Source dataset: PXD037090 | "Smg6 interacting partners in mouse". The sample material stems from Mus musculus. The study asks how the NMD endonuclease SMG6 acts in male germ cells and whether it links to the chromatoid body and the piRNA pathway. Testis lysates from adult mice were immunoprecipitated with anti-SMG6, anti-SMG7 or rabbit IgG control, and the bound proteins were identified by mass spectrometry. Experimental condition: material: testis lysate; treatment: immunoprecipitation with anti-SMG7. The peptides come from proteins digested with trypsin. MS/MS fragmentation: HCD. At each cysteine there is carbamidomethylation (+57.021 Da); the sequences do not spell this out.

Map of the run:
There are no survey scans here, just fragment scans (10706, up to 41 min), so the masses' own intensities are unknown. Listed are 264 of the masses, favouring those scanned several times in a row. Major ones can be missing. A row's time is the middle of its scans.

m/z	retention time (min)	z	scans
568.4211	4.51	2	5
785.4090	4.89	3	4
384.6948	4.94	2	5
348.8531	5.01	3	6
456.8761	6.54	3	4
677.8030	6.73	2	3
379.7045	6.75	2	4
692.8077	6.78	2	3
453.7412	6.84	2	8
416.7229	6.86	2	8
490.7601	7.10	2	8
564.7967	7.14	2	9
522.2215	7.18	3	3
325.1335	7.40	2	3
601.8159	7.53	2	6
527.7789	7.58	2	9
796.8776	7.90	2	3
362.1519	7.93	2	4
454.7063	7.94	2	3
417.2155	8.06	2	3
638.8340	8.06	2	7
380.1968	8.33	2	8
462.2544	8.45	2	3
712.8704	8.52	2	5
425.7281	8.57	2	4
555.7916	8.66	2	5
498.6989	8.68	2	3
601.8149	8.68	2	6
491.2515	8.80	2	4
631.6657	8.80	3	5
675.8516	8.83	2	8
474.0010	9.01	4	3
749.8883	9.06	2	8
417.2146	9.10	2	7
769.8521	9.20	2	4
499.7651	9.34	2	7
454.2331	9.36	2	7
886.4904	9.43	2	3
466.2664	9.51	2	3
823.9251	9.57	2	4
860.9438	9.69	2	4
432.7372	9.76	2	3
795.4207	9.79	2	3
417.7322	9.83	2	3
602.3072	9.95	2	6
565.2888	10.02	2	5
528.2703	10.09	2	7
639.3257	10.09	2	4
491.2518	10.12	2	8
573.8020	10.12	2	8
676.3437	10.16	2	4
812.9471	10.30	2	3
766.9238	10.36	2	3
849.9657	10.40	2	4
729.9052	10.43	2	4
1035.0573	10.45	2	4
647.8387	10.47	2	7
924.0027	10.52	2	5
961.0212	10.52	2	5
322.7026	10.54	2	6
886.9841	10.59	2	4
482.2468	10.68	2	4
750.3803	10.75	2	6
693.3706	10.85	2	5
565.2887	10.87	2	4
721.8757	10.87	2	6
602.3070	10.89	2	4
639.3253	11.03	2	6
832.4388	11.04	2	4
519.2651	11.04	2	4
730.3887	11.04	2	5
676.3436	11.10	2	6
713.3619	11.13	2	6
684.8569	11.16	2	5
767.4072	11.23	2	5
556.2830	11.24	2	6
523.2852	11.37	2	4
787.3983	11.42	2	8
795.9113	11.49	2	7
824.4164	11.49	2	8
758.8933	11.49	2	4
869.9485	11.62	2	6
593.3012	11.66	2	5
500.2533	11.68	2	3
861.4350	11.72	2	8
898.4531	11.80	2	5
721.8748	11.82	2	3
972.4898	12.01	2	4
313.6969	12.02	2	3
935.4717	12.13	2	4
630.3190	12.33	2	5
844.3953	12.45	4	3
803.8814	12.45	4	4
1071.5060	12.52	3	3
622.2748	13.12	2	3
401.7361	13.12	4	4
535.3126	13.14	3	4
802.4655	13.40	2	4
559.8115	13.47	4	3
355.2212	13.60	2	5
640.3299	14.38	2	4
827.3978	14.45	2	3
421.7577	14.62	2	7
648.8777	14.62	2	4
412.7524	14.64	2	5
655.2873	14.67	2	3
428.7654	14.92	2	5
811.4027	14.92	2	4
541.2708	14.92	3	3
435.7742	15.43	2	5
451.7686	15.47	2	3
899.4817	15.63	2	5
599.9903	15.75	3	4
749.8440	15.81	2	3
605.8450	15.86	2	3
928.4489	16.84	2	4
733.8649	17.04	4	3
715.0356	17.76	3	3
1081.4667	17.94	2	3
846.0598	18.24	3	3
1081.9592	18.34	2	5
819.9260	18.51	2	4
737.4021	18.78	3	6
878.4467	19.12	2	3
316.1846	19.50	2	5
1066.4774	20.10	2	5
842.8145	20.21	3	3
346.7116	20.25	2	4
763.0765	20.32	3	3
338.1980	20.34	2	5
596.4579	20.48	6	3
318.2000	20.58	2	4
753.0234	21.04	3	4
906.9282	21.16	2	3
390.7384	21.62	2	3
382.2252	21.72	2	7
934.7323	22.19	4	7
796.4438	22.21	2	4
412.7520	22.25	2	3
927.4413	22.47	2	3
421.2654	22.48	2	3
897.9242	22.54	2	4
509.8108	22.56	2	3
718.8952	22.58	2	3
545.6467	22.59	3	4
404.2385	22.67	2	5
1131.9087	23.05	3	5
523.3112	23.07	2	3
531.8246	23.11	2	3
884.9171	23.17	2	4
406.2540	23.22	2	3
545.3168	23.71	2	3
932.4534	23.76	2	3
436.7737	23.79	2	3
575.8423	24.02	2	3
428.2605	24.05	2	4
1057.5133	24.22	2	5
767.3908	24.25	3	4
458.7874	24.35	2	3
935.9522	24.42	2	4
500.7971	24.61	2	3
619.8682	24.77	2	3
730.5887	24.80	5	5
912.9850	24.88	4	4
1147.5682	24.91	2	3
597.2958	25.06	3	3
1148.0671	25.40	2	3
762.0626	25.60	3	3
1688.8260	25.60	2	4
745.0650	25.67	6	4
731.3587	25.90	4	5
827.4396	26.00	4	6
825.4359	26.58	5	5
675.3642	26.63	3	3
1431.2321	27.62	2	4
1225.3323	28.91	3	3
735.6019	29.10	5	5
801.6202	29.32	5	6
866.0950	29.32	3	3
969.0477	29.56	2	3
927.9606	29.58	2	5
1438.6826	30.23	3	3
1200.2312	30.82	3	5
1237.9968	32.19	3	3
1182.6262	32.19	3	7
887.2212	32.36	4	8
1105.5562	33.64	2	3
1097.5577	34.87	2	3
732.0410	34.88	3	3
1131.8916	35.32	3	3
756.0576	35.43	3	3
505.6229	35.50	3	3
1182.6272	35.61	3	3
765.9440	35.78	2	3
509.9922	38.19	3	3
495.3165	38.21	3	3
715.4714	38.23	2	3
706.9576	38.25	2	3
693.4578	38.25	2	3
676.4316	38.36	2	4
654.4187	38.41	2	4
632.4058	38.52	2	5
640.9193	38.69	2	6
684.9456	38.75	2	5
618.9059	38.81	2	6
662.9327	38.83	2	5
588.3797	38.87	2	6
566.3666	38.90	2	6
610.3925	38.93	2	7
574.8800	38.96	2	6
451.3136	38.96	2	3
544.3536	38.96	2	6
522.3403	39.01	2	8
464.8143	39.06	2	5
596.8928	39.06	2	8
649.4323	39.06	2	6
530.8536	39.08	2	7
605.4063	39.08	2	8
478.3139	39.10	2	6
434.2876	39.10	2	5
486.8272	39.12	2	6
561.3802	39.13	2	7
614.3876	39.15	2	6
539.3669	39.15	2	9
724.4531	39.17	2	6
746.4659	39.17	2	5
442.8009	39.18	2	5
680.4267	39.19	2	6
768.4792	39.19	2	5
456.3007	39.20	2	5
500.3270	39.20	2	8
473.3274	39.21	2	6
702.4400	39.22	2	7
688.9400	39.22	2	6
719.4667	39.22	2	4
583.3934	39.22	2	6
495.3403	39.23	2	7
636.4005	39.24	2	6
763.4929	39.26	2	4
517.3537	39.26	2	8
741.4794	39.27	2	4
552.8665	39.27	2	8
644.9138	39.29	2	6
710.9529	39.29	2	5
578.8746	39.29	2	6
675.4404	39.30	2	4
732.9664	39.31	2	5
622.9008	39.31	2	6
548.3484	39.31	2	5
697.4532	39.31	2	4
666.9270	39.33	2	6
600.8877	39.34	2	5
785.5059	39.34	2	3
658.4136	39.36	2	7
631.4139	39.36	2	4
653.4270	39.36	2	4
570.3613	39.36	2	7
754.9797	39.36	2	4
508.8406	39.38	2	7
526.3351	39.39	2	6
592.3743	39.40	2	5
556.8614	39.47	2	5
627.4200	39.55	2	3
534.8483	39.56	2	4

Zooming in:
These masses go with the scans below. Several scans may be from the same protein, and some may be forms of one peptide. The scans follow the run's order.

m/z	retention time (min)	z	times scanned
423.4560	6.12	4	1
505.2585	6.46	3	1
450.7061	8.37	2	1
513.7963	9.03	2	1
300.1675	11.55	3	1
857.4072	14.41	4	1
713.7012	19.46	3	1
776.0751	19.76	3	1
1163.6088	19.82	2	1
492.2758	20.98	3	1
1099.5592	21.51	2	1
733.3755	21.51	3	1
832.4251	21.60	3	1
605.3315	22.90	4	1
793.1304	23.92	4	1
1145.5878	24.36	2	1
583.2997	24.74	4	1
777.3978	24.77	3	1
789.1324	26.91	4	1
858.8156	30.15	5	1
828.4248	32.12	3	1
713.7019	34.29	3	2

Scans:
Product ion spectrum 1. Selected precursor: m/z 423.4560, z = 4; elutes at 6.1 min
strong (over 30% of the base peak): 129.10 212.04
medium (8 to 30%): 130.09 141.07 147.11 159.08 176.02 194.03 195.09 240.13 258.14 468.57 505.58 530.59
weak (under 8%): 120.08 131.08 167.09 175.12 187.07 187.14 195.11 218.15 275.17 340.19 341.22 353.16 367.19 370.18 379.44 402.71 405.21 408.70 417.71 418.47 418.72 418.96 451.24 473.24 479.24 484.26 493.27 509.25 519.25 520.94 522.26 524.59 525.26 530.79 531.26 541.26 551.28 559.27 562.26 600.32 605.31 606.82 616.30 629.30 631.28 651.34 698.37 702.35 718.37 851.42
Candidate sequences:
* TGEGHKTEGDKEFQK - 0.99
Protein: Golgi associated RAB2 interactor family member 4 (Garin4, B7XG49)
Fragment matches:
mz,ion
120.08,Imm-F
129.10,y1-H2O
130.09,y1-NH3
131.08,a2
141.07,b2-H2O
147.11,y1
159.08,b2
258.14,y2-NH3
275.17,y2
340.19,y5++
405.21,y3-NH3
468.57,y12+++
530.59,y14+++
541.26,y9++
551.28,y4
562.26,b11-NH3++
605.31,y10++
702.35,y12++
851.42,y7

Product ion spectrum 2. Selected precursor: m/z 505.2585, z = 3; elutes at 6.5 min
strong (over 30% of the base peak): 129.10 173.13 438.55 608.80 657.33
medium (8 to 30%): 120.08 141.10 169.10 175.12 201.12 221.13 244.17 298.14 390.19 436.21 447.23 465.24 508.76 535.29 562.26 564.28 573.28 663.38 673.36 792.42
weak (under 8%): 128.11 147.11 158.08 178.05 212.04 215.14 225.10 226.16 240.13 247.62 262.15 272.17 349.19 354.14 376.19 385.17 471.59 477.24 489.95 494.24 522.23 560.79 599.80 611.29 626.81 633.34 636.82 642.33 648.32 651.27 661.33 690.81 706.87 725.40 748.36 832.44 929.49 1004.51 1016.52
Candidate sequences:
* TVPAESHEKVSSSR - 0.99
Protein: Unconventional myosin-IXb (Myo9b, Q9QY06)
Fragment matches:
mz,ion
141.10,internal PA-CO
169.10,internal PA
173.13,a2
175.12,y1
201.12,b2
225.10,internal SH
262.15,y2
298.14,internal PAE
349.19,y3
354.14,internal ESH
385.17,internal PAES
436.21,y4
438.55,y12+++
465.24,y8++
508.76,y9++
522.23,internal PAESH
535.29,y5
564.28,y10-H2O++
573.28,y10++
599.80,y11-H2O++
608.80,y11++
626.81,b12++
648.32,y12-H2O++
651.27,internal PAESHE
657.33,y12++
661.33,b13-H2O++
663.38,y6
792.42,y7
929.49,y8
1016.52,y9

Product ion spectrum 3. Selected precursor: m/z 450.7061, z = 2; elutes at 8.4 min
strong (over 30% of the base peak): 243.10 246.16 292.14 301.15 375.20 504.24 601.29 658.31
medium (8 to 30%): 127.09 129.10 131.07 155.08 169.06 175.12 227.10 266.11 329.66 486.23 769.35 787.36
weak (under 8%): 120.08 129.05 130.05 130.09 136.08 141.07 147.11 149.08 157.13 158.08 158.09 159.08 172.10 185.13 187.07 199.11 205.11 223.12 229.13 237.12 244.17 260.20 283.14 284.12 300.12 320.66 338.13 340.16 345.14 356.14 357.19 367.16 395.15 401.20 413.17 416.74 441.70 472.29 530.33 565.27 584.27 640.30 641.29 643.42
Candidate sequences:
* [Acetyl]-AEGPEEAR - 0.99
Protein: Family with sequence similarity 8, member A1 (Fam8a1, Q3URQ4)
Fragment matches:
mz,ion
127.09,internal GP-CO
155.08,internal GP
158.09,y1-NH3
159.08,internal EG-CO
169.06,internal EG-H2O
175.12,y1
187.07,internal EG
199.11,internal PE-CO
227.10,internal PE
229.13,y2-NH3
243.10,b2
246.16,y2
266.11,internal EGP-H2O
284.12,internal EGP
292.14,y5-H2O++
300.12,b3
301.15,y5++
320.66,y6-H2O++
329.66,y6++
338.13,internal PEE-H2O
356.14,internal PEE
357.19,y3-H2O
375.20,y3
413.17,internal EGPE
441.70,precursor-H2O++
486.23,y4-H2O
504.24,y4
584.27,y5-NH3
601.29,y5
640.30,y6-H2O
641.29,y6-NH3
658.31,y6
769.35,y7-H2O
787.36,y7

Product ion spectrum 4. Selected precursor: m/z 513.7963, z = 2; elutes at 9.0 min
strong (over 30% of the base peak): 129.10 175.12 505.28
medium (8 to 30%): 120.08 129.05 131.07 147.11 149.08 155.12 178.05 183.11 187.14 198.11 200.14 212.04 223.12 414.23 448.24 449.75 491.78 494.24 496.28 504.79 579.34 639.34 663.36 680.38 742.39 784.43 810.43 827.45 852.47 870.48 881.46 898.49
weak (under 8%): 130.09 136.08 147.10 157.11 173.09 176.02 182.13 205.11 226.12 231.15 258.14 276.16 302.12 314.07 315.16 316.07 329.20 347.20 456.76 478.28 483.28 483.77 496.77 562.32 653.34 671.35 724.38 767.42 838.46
Candidate sequences:
* KAFTTFRR - 0.99
Protein: Inositol 1,4,5-trisphosphate-gated calcium channel ITPR1 (Itpr1, P11881)
Fragment matches:
mz,ion
120.08,Imm-F
157.11,y1-H2O
175.12,y1
182.13,b2-H2O
183.11,b2-NH3
200.14,b2
329.20,b3-H2O
414.23,y6++
449.75,y7++
478.28,y3
504.79,precursor-H2O++
505.28,precursor-NH3++
579.34,y4
663.36,y5-NH3
680.38,y5
810.43,y6-NH3
827.45,y6
852.47,b7
881.46,y7-NH3
898.49,y7

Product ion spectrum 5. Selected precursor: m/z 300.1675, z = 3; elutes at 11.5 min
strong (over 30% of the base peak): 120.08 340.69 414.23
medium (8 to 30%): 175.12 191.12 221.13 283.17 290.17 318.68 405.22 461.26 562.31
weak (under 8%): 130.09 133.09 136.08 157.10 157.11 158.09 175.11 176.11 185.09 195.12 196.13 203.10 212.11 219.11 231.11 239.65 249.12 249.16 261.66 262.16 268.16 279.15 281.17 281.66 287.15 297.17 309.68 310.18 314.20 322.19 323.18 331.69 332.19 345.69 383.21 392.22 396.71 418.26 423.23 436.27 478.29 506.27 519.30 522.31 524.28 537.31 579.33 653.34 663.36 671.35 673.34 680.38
Against scan 4, the neutral mass is about 128.10 Da lighter. Shared peaks include scan 4's y1, y3, y4, y5 and y6++.
Candidate sequences:
* AFTTFRR - 0.99
Protein: Inositol 1,4,5-trisphosphate-gated calcium channel ITPR1 (Itpr1, P11881)
Fragment matches:
mz,ion
120.08,Imm-F
157.11,y1-H2O
158.09,y1-NH3
175.11,internal TT-CO
175.12,y1
185.09,internal TT-H2O
191.12,a2
203.10,internal TT
219.11,b2
221.13,internal FT-CO
231.11,internal FT-H2O
239.65,y3++
249.12,internal FT
281.17,y4-H2O++
281.66,y4-NH3++
290.17,y4++
314.20,y2-NH3
331.69,y5-H2O++
340.69,y5++
405.22,y6-H2O++
414.23,y6++
461.26,y3-NH3
478.29,y3
506.27,internal TTFR
562.31,y4-NH3
579.33,y4
663.36,y5-NH3
680.38,y5

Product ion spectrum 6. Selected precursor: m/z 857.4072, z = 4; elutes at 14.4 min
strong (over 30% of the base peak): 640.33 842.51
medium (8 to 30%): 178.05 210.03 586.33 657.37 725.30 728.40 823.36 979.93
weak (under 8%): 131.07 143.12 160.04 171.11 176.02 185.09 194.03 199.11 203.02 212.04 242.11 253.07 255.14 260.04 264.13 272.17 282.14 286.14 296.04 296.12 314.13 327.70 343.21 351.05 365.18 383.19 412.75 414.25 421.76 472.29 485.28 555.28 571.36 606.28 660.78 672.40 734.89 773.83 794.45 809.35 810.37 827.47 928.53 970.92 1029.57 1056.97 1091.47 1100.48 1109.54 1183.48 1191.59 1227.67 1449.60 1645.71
Candidate sequences:
* SRPPEQDGSGGDHEPVPSEPGSPTTTVAATAAAPR - 0.99
Protein: Family with sequence similarity 8, member A1 (Fam8a1, Q3URQ4)
Fragment matches:
mz,ion
143.12,internal VA-CO
171.11,internal VA
185.09,internal PS
199.11,internal PT
242.11,internal PGS
255.14,y2-NH3
272.17,y2
286.14,internal SPT
296.12,internal PSE-H2O
314.13,internal PSE
343.21,y3
414.25,y4
485.28,y5
586.33,y6
657.37,y7
660.78,b13++
725.30,b14++
728.40,y8
734.89,y16++
773.83,b15++
810.37,b7
823.36,b16++
827.47,y9
928.53,y10
970.92,b19-H2O++
979.93,b19++
1029.57,y11
1056.97,b21++
1091.47,b22-H2O++
1100.48,b22++
1183.48,b12
1227.67,y13
1449.60,b14
1645.71,b16

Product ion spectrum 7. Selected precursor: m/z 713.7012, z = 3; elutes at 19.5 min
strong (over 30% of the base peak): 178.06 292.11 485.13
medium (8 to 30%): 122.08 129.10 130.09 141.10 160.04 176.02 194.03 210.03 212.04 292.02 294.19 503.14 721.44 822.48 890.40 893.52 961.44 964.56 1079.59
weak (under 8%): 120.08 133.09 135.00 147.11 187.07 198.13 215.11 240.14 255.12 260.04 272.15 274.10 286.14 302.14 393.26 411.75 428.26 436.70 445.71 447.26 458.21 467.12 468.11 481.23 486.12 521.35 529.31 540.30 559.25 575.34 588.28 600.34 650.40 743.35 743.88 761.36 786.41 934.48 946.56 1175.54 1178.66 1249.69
Candidate sequences: no reliable match

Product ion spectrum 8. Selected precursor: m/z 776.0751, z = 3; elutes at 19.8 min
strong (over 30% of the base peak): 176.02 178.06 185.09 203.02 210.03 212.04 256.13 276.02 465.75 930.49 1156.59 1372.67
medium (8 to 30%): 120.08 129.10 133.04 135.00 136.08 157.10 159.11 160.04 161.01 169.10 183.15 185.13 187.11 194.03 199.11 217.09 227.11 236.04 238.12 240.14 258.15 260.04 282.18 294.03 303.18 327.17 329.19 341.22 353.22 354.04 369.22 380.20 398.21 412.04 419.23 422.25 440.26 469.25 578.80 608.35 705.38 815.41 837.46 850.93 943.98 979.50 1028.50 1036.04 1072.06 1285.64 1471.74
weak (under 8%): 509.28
Candidate sequences:
* SPALASVASAVSEPEPQCELRK - 0.90
Protein: Family with sequence similarity 8, member A1 (Fam8a1, Q3URQ4)
Fragment matches:
mz,ion
129.10,y1-H2O
133.04,Imm-C(cam)
157.10,a2
159.11,internal SV-CO
169.10,internal PA
185.09,b2
185.13,internal AL
187.11,internal SV
199.11,internal EP-CO
217.09,internal SE
227.11,internal EP
238.12,b3-H2O
240.14,internal ASV-H2O
256.13,b3
258.15,internal ASV
282.18,internal PAL
329.19,internal ASVA
341.22,a4
353.22,internal PALA
369.22,b4
422.25,b5-H2O
440.26,b5
465.75,y7++
509.28,b6-H2O
578.80,y9++
608.35,b7-H2O
705.38,y5
815.41,y14++
837.46,b10-H2O
850.93,y15++
930.49,y7
943.98,y17++
979.50,y18++
1036.04,y19++
1156.59,y9
1285.64,y10
1372.67,y11
1471.74,y12

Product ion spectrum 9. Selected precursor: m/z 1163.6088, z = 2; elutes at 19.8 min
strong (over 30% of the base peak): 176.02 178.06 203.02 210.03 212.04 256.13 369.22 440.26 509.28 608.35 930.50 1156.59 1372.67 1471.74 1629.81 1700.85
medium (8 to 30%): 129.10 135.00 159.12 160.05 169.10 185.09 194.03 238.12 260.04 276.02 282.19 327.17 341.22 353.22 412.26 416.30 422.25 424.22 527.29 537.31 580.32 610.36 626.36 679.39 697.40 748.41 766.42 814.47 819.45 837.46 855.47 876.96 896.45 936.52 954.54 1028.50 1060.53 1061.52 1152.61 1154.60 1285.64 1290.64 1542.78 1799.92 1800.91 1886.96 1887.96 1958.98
The same neutral mass as scan 8, at another charge and at about the same time. Shared peaks include scan 8's b3, b4, b5, y7, y9, y10, y11 and y12.
Candidate sequences:
* SPALASVASAVSEPEPQCELRK - 0.90
Protein: Family with sequence similarity 8, member A1 (Fam8a1, Q3URQ4)
Fragment matches:
mz,ion
129.10,y1-H2O
169.10,internal PA
185.09,b2
238.12,b3-H2O
256.13,b3
282.19,internal PAL
341.22,a4
353.22,internal PALA
369.22,b4
412.26,a5
416.30,y3
422.25,b5-H2O
440.26,b5
509.28,b6-H2O
527.29,b6
608.35,b7-H2O
626.36,b7
679.39,b8-H2O
697.40,b8
766.42,b9-H2O
837.46,b10-H2O
855.47,b10
930.50,y7
936.52,b11-H2O
954.54,b11
1152.61,b13-H2O
1154.60,precursor-H2O++
1156.59,y9
1285.64,y10
1372.67,y11
1471.74,y12
1542.78,y13
1629.81,y14
1700.85,y15
1799.92,y16
1800.91,y16 13C
1886.96,y17
1887.96,y17 13C

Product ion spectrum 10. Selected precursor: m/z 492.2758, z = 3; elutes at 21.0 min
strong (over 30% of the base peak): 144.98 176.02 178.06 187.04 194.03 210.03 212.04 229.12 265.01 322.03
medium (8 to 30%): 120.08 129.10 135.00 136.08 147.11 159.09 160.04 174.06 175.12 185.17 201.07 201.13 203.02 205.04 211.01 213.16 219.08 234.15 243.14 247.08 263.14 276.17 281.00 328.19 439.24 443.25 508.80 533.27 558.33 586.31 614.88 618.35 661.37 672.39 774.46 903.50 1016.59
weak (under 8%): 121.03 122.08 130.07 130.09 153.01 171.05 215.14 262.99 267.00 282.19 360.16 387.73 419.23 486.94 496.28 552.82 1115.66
Candidate sequences:
* MDLVLELKNNASK - 0.90
Protein: Inositol 1,4,5-trisphosphate-gated calcium channel ITPR1 (Itpr1, P11881)
Fragment matches:
mz,ion
129.10,y1-H2O
130.09,y1-NH3
147.11,y1
219.08,a2
234.15,y2
247.08,b2
328.19,internal DLV
360.16,b3
387.73,y7++
419.23,y4
443.25,y8-H2O++
508.80,y9++
533.27,y5
558.33,y10++
614.88,y11++
661.37,y6
672.39,y12++
774.46,y7
903.50,y8
1016.59,y9
1115.66,y10

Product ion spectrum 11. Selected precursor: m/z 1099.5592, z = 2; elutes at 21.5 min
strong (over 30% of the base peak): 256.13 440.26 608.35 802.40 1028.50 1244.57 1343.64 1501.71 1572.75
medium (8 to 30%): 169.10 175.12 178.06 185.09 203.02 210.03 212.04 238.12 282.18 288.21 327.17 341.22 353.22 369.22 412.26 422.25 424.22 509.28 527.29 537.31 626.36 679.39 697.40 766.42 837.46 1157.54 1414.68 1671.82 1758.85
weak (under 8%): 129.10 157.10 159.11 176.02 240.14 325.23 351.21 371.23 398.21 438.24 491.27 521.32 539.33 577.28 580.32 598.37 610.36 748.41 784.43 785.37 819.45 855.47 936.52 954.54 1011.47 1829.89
Compared with scan 9, the neutral mass is about 128.10 Da lighter. Recurring here: scan 9's b3, b4, b5, b6, b7, b8, b10 and b11. Moved by the same mass: that scan's y3 to 288.21 (y2 here), y7 to 802.40 (y6 here), y9 to 1028.50 (y8 here), y10 to 1157.54 (y9 here), y11 to 1244.57 (y10 here).
Candidate sequences:
* SPALASVASAVSEPEPQCELR - 0.90
Protein: Family with sequence similarity 8, member A1 (Fam8a1, Q3URQ4)
Fragment matches:
mz,ion
157.10,a2
169.10,internal PA
175.12,y1
185.09,b2
238.12,b3-H2O
256.13,b3
282.18,internal PAL
288.21,y2
341.22,a4
351.21,b4-H2O
353.22,internal PALA
369.22,b4
371.23,internal LASV
412.26,a5
422.25,b5-H2O
440.26,b5
509.28,b6-H2O
527.29,b6
539.33,internal PALASV
577.28,y4
598.37,a7
608.35,b7-H2O
626.36,b7
679.39,b8-H2O
697.40,b8
766.42,b9-H2O
784.43,b9
785.37,y6-NH3
802.40,y6
837.46,b10-H2O
855.47,b10
936.52,b11-H2O
954.54,b11
1011.47,y8-NH3
1028.50,y8
1157.54,y9
1244.57,y10
1343.64,y11
1414.68,y12
1501.71,y13
1572.75,y14
1671.82,y15
1758.85,y16
1829.89,y17

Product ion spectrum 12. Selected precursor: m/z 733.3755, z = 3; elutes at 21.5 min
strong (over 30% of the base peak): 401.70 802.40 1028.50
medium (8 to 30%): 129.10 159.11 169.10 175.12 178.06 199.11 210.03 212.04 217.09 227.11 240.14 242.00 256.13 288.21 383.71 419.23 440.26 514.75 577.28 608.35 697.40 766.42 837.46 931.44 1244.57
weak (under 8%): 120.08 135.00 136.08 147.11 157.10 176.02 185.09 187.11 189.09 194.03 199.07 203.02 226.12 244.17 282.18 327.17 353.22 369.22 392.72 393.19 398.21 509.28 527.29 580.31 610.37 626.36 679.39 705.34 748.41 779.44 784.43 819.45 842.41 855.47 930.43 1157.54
Same neutral mass as scan 11, in a different charge state and at about the same time. Shared peaks include that scan's b10, y1, y2, y4, y6, y8, y9 and y10.
Candidate sequences:
* SPALASVASAVSEPEPQCELR - 0.90
Protein: Family with sequence similarity 8, member A1 (Fam8a1, Q3URQ4)
Fragment matches:
mz,ion
157.10,a2
159.11,internal SV-CO
169.10,internal PA
175.12,y1
185.09,b2
187.11,internal SV
189.09,internal SE-CO
199.07,internal SE-H2O
199.11,internal EP-CO
217.09,internal SE
226.12,internal PQ
227.11,internal EP
256.13,b3
282.18,internal PAL
288.21,y2
353.22,internal PALA
369.22,b4
393.19,y6-NH3++
401.70,y6++
440.26,b5
509.28,b6-H2O
514.75,y8++
527.29,b6
577.28,y4
608.35,b7-H2O
626.36,b7
679.39,b8-H2O
697.40,b8
705.34,y5
766.42,b9-H2O
784.43,b9
802.40,y6
837.46,b10-H2O
855.47,b10
931.44,y7
1028.50,y8
1157.54,y9
1244.57,y10

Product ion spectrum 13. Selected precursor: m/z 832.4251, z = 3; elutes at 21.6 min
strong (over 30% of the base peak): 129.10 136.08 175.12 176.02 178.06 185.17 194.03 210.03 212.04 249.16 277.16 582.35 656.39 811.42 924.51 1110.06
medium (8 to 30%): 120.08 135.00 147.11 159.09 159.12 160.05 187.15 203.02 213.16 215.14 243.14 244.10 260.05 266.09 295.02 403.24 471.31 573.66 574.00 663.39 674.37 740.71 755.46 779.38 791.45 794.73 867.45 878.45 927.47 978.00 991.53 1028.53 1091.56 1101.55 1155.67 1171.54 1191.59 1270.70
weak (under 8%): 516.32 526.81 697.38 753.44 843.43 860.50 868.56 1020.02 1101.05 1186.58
Candidate sequences:
* IYYTTERDEQGSKINDFFLR - 0.90
Protein: Inositol 1,4,5-trisphosphate-gated calcium channel ITPR1 (Itpr1, P11881)
Fragment matches:
mz,ion
120.08,Imm-F
136.08,Imm-Y
175.12,y1
249.16,a2
277.16,b2
526.81,y8++
582.35,y4
697.38,y5
794.73,y19+++
811.42,y6
924.51,y7
927.47,b7
978.00,y16++
1020.02,y17-NH3++
1028.53,y17++
1101.05,y18-H2O++
1101.55,y18-NH3++
1110.06,y18++
1171.54,b9
1191.59,y19++

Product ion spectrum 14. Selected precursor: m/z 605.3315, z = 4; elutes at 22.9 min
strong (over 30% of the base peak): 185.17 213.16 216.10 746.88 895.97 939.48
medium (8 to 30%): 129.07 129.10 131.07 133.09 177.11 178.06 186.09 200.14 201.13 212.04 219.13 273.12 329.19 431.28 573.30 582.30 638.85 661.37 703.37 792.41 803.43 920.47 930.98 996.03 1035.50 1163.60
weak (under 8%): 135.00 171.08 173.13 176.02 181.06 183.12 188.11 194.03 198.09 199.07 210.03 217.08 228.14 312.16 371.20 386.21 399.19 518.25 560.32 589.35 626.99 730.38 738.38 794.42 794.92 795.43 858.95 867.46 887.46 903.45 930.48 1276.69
Candidate sequences:
* LVTNLSGQLSELKDQMTEQRK - 0.90
Protein: Inositol 1,4,5-trisphosphate-gated calcium channel ITPR1 (Itpr1, P11881)
Fragment matches:
mz,ion
129.10,y1-H2O
173.13,internal VT-CO
183.12,internal VT-H2O
185.17,a2
186.09,internal GQ
188.11,internal TN-CO
198.09,internal TN-H2O
199.07,internal SE-H2O
200.14,internal NL-CO
201.13,internal VT
213.16,b2
216.10,internal TN
217.08,internal SE
228.14,internal NL
273.12,internal SGQ
329.19,internal TNL
386.21,internal LSGQ
431.28,y3
518.25,y8++
560.32,y4
573.30,y9-H2O++
582.30,y9++
638.85,y10++
661.37,y5
703.37,y11++
738.38,y12-NH3++
746.88,y12++
792.41,y6
794.42,y13-H2O++
794.92,y13-NH3++
803.43,y13++
858.95,y14-NH3++
867.46,y14++
887.46,y15-NH3++
895.97,y15++
903.45,y7-NH3
920.47,y7
930.48,y16-H2O++
930.98,y16-H2O++ 13C
939.48,y16++
996.03,y17++
1035.50,y8
1163.60,y9
1276.69,y10

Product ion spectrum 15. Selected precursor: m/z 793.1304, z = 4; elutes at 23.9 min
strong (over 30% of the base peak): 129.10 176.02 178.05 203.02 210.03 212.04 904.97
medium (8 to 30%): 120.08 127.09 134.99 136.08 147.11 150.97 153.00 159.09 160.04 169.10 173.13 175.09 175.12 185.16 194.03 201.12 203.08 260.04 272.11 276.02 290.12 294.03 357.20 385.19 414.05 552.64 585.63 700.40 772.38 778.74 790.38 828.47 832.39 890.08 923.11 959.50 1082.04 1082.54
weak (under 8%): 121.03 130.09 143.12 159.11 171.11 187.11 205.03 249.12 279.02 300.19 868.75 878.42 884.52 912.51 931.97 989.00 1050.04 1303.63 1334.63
Candidate sequences:
* AMSLVSSDSEGEQNELRNLQEKLESTM[Oxidation]K - 0.90
Protein: Inositol 1,4,5-trisphosphate-gated calcium channel ITPR1 (Itpr1, P11881)
Fragment matches:
mz,ion
129.10,y1-H2O
130.09,y1-NH3
147.11,y1
175.09,a2
203.08,b2
272.11,b3-H2O
290.12,b3
385.19,b4-H2O
890.08,y23+++
923.11,y24+++
989.00,y16++
1050.04,y18-CH4SO++
1082.04,y18++
1082.54,y18++ 13C
1334.63,y23++

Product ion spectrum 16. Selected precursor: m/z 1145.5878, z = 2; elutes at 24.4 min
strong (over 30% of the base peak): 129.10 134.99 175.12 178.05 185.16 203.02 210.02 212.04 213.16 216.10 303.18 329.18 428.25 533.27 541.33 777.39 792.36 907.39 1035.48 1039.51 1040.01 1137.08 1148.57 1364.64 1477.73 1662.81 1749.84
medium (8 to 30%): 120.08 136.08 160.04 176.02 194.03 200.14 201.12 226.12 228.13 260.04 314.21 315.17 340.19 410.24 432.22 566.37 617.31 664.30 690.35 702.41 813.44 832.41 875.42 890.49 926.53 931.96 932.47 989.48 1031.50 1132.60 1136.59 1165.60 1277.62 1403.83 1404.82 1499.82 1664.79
Relative to scan 14, this peptide measures about 128.14 Da lighter. Recurring here: that scan's b2. Shifted by that mass, divided by the ion's charge: that scan's y9 to 1035.48 (y8 here), y10 to 1148.57 (y9 here), y16++ to 875.42 (y15++ here), y17++ to 931.96 (y16++ here).
Candidate sequences:
* LVTNLSGQLSELKDQMTEQR - 0.99
Protein: Inositol 1,4,5-trisphosphate-gated calcium channel ITPR1 (Itpr1, P11881)
Fragment matches:
mz,ion
175.12,y1
185.16,a2
200.14,internal NL-CO
201.12,internal VT
213.16,b2
216.10,internal TN
228.13,internal NL
303.18,y2
314.21,b3
315.17,internal VTN
329.18,internal TNL
410.24,b4-H2O
428.25,b4
432.22,y3
533.27,y4
541.33,b5
664.30,y5
792.36,y6
813.44,b8
875.42,y15++
907.39,y7
926.53,b9
931.96,y16++
932.47,y16++ 13C
1035.48,y8
1039.51,y18++
1040.01,y18++ 13C
1137.08,precursor-NH3++
1148.57,y9
1277.62,y10
1364.64,y11
1477.73,y12
1662.81,y14
1749.84,y15

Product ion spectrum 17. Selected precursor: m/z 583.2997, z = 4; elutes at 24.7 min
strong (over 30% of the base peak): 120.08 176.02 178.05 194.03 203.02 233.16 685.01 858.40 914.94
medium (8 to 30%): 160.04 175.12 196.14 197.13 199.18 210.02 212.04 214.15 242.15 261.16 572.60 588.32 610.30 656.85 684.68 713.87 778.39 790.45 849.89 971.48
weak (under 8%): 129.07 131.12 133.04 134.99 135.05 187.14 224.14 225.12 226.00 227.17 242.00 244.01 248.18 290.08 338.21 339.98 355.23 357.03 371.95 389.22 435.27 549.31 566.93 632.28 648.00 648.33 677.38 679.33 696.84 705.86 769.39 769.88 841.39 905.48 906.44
Candidate sequences:
* FLQLLCENHNRDLQNFLR - 0.99
Protein: Inositol 1,4,5-trisphosphate-gated calcium channel ITPR1 (Itpr1, P11881) (or a close relative)
Fragment matches:
mz,ion
120.08,Imm-F
133.04,Imm-C(cam)
175.12,y1
199.18,internal LL-CO
214.15,internal LQ-CO
227.17,internal LL
233.16,a2
242.15,internal LQ
261.16,b2
290.08,internal CE
355.23,internal LQL
389.22,b3
435.27,y3
549.31,y4
572.60,y13+++
588.32,y9++
610.30,y14+++
648.00,y15+++
648.33,y10-NH3++
656.85,y10++
677.38,y5
713.87,y11++
769.39,y12-H2O++
769.88,y12-NH3++
778.39,y12++
790.45,y6
849.89,y13-NH3++
858.40,y13++
905.48,y7
906.44,y14-NH3++
914.94,y14++
971.48,y15++

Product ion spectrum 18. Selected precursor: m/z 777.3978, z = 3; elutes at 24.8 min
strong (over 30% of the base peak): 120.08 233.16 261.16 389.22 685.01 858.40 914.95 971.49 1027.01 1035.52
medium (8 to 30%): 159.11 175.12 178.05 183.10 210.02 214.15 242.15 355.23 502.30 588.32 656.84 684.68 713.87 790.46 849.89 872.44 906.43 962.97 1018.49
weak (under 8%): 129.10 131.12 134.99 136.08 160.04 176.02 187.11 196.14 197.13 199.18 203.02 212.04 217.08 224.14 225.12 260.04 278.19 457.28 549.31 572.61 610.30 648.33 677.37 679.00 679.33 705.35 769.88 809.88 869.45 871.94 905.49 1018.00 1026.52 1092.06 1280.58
Same neutral mass as scan 17, in a different charge state and at about the same time. Shared peaks include scan 17's y6, y7, y9++, y10++, y11++, y13++, y14++ and y15++.
Candidate sequences:
* FLQLLCENHNRDLQNFLR - 0.99
Protein: Inositol 1,4,5-trisphosphate-gated calcium channel ITPR1 (Itpr1, P11881) (or a close relative)
Fragment matches:
mz,ion
120.08,Imm-F
175.12,y1
214.15,internal LQ-CO
233.16,a2
242.15,internal LQ
261.16,b2
355.23,internal LQL
389.22,b3
502.30,b4
549.31,y4
588.32,y9++
648.33,y10-NH3++
656.84,y10++
677.37,y5
705.35,y11-NH3++
713.87,y11++
769.88,y12-NH3++
790.46,y6
849.89,y13-NH3++
858.40,y13++
905.49,y7
906.43,y14-NH3++
914.95,y14++
962.97,y15-NH3++
971.49,y15++
1018.49,b8
1027.01,y16-NH3++
1035.52,y16++
1092.06,y17++

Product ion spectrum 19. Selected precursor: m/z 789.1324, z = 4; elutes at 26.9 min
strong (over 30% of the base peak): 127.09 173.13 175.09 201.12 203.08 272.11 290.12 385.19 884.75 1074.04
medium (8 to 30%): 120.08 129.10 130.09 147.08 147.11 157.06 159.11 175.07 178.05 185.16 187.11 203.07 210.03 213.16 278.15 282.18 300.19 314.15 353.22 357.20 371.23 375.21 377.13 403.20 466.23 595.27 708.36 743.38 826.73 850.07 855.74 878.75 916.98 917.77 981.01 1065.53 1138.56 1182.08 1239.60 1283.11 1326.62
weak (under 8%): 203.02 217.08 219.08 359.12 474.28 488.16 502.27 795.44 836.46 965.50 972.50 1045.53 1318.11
Compared with scan 15, the neutral mass is about 15.99 Da lighter. Recurring here: that scan's b2, b3 and y1. Moved by the same mass, divided by the ion's charge: that scan's y16++ to 981.01, y18++ to 1074.04, y23++ to 1326.62, y23+++ to 884.75, y24+++ to 917.77.
Candidate sequences:
* AMSLVSSDSEGEQNELRNLQEKLESTMK - 0.99
Protein: Inositol 1,4,5-trisphosphate-gated calcium channel ITPR1 (Itpr1, P11881)
Fragment matches:
mz,ion
129.10,y1-H2O
130.09,y1-NH3
147.08,internal SS-CO
147.11,y1
157.06,internal SS-H2O
159.11,internal VS-CO
173.13,internal SL-CO
175.07,internal SS
175.09,a2
185.16,internal LV-CO
187.11,internal VS
201.12,internal SL
203.07,internal SD
203.08,b2
213.16,internal LV
217.08,internal SE
219.08,internal MS
272.11,b3-H2O
278.15,y2
282.18,internal SLV-H2O
290.12,b3
300.19,internal SLV
353.22,internal EKL-H2O
371.23,internal EKL
375.21,a4
377.13,internal SSDS
385.19,b4-H2O
403.20,b4
466.23,y4
474.28,a5
502.27,b5
595.27,y5
708.36,y6
795.44,y13++
826.73,y21+++
836.46,y7
855.74,y22+++
884.75,y23+++
916.98,y15++
917.77,y24+++
965.50,y8
972.50,y16-NH3++
981.01,y16++
1045.53,y17++
1065.53,y18-NH3++
1074.04,y18++
1138.56,y19++
1182.08,y20++
1239.60,y21++
1283.11,y22++
1318.11,y23-NH3++
1326.62,y23++

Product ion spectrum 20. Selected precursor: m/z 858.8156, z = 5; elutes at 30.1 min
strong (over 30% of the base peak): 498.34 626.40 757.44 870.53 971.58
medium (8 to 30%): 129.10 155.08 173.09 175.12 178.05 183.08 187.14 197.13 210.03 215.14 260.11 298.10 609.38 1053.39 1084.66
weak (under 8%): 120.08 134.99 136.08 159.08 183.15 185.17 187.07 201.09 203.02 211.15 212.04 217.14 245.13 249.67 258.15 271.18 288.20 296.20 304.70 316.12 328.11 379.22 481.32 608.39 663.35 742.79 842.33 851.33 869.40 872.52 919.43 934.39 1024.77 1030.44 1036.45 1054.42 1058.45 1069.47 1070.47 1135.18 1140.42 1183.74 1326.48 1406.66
Candidate sequences:
* EADPDDHYQSGEGTQATTDKAKDDLEMSAVITIMQPILR - 0.90
Protein: Inositol 1,4,5-trisphosphate-gated calcium channel ITPR1 (Itpr1, P11881)
Fragment matches:
mz,ion
136.08,Imm-Y
159.08,internal GT
173.09,a2
175.12,y1
183.08,b2-H2O
183.15,internal PI-CO
187.07,internal AD
187.14,internal IT-CO
197.13,internal IT-H2O
201.09,b2
211.15,internal PI
215.14,internal IT
217.14,internal IM-CO
245.13,internal IM
249.67,y4++
258.15,internal SAV
260.11,internal MQ
271.18,y2-NH3
288.20,y2
298.10,b3-H2O
316.12,b3
328.11,internal DPD
379.22,y6++
481.32,y4-NH3
498.34,y4
609.38,y5-NH3
626.40,y5
742.79,b14-H2O++
757.44,y6
842.33,b16-H2O++
851.33,b16++
870.53,y7
971.58,y8
1036.45,b29+++
1053.39,b9-H2O
1069.47,b30+++
1084.66,y9
1140.42,b10-H2O
1326.48,b12-H2O

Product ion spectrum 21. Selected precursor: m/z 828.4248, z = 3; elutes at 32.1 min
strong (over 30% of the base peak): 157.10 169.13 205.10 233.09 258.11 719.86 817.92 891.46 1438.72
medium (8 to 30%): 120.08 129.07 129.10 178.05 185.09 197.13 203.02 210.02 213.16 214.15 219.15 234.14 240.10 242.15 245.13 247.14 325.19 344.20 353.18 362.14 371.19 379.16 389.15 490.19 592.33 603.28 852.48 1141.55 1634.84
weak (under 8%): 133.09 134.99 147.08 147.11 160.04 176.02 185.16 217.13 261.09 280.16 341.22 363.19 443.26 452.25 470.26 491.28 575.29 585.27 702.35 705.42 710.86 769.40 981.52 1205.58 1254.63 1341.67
Candidate sequences:
* TMEQIVFPVPSICEFLTKESK - 0.99
Protein: Inositol 1,4,5-trisphosphate-gated calcium channel ITPR1 (Itpr1, P11881)
Fragment matches:
mz,ion
120.08,Imm-F
129.10,y1-H2O
147.11,y1
157.10,internal PS-CO
169.13,internal PV-CO
185.09,internal PS
185.16,internal IV-CO
197.13,internal PV
205.10,a2
213.16,internal IV
214.15,internal QI-CO
217.13,internal FP-CO
219.15,internal VF-CO
233.09,b2
234.14,y2
240.10,internal EQ-H2O
242.15,internal QI
245.13,internal FP
247.14,internal VF
258.11,internal EQ
261.09,internal ME
341.22,internal QIV
344.20,internal VFP
353.18,internal EQI-H2O
362.14,b3
363.19,y3
371.19,internal EQI
389.15,internal MEQ
443.26,internal VFPV
490.19,b4
491.28,y4
575.29,a5
585.27,b5-H2O
592.33,y5
603.28,b5
702.35,b6
710.86,y12-H2O++
719.86,y12++
769.40,y13++
817.92,y14++
852.48,y7
891.46,y15++
981.52,y8
1141.55,y9
1254.63,y10
1341.67,y11
1438.72,y12
1634.84,y14

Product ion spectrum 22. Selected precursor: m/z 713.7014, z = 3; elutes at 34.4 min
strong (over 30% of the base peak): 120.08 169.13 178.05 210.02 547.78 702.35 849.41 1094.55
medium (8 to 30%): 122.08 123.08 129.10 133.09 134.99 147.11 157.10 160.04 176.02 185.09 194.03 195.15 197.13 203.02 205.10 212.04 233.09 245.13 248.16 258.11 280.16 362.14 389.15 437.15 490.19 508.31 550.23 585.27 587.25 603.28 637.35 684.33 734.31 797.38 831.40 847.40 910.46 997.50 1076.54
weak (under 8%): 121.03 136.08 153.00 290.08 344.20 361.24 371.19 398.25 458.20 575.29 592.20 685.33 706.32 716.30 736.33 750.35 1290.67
Against scan 21, this peptide measures about 344.17 Da lighter. Recurring here: scan 21's b2, b3, b4, b5, b6 and y1. Shifted by that mass: scan 21's y5 to 248.16 (y2 here), y7 to 508.31 (y4 here), y8 to 637.35 (y5 here), y9 to 797.38 (y6 here), y10 to 910.46 (y7 here).
Candidate sequences:
* TMEQIVFPVPSICEFLTK - 0.99
Protein: Inositol 1,4,5-trisphosphate-gated calcium channel ITPR1 (Itpr1, P11881)
Fragment matches:
mz,ion
120.08,Imm-F
129.10,y1-H2O
147.11,y1
157.10,internal PS-CO
169.13,internal PV-CO
185.09,internal PS
197.13,internal PV
205.10,a2
233.09,b2
245.13,internal FP
248.16,y2
258.11,internal EQ
290.08,internal CE
344.20,internal VFP
361.24,y3
362.14,b3
371.19,internal EQI
389.15,internal MEQ
437.15,internal CEF
458.20,internal PSIC
490.19,b4
508.31,y4
547.78,y9++
550.23,internal ICEF
585.27,b5-H2O
587.25,internal PSICE
603.28,b5
637.35,y5
684.33,b6-H2O
702.35,b6
734.31,internal PSICEF
797.38,y6
831.40,b7-H2O
849.41,b7
910.46,y7
997.50,y8
1076.54,y9-H2O
1094.55,y9
1290.67,y11

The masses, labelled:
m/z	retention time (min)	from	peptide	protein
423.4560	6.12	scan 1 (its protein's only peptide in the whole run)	TGEGHKTEGDKEFQK	Garin4 (rests on one peptide)
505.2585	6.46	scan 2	TVPAESHEKVSSSR	Myo9b
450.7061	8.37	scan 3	[Acetyl]-AEGPEEAR	Fam8a1
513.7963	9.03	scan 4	KAFTTFRR	Itpr1
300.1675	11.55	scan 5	AFTTFRR	Itpr1
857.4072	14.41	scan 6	SRPPEQDGSGGDHEPVPSEPGSPTTTVAATAAAPR	Fam8a1
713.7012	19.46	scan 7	unlabelled	-
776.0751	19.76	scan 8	SPALASVASAVSEPEPQCELRK	Fam8a1
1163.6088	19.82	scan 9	SPALASVASAVSEPEPQCELRK	Fam8a1
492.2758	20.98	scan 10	MDLVLELKNNASK	Itpr1
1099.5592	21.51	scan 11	SPALASVASAVSEPEPQCELR	Fam8a1
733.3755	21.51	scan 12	SPALASVASAVSEPEPQCELR	Fam8a1
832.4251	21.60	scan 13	IYYTTERDEQGSKINDFFLR	Itpr1
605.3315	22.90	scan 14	LVTNLSGQLSELKDQMTEQRK	Itpr1
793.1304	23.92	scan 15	AMSLVSSDSEGEQNELRNLQEKLESTM[Oxidation]K	Itpr1
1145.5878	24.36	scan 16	LVTNLSGQLSELKDQMTEQR	Itpr1
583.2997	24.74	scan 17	FLQLLCENHNRDLQNFLR	Itpr1 (or a close relative)
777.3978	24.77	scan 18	FLQLLCENHNRDLQNFLR	Itpr1 (or a close relative)
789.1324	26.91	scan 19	AMSLVSSDSEGEQNELRNLQEKLESTMK	Itpr1
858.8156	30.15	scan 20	EADPDDHYQSGEGTQATTDKAKDDLEMSAVITIMQPILR	Itpr1
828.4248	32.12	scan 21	TMEQIVFPVPSICEFLTKESK	Itpr1
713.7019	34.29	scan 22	TMEQIVFPVPSICEFLTK	Itpr1

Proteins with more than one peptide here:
- Scans 3, 6, 8, 9, 11 and 12: 4 peptides of Family with sequence similarity 8, member A1 (Fam8a1, Q3URQ4). These scans cover residues 2-66 of its 399 residues.
- Scans 4, 5, 10, 13, 14, 15, 16, 17, 18, 19, 20, 21 and 22: 11 peptides of Inositol 1,4,5-trisphosphate-gated calcium channel ITPR1 (Itpr1, P11881). These scans cover residues 1924-1988, 2081-2093, 2203-2223, 2226-2245 and 2679-2727 of its 2749 residues. 1 of the peptides could also come from a close relative.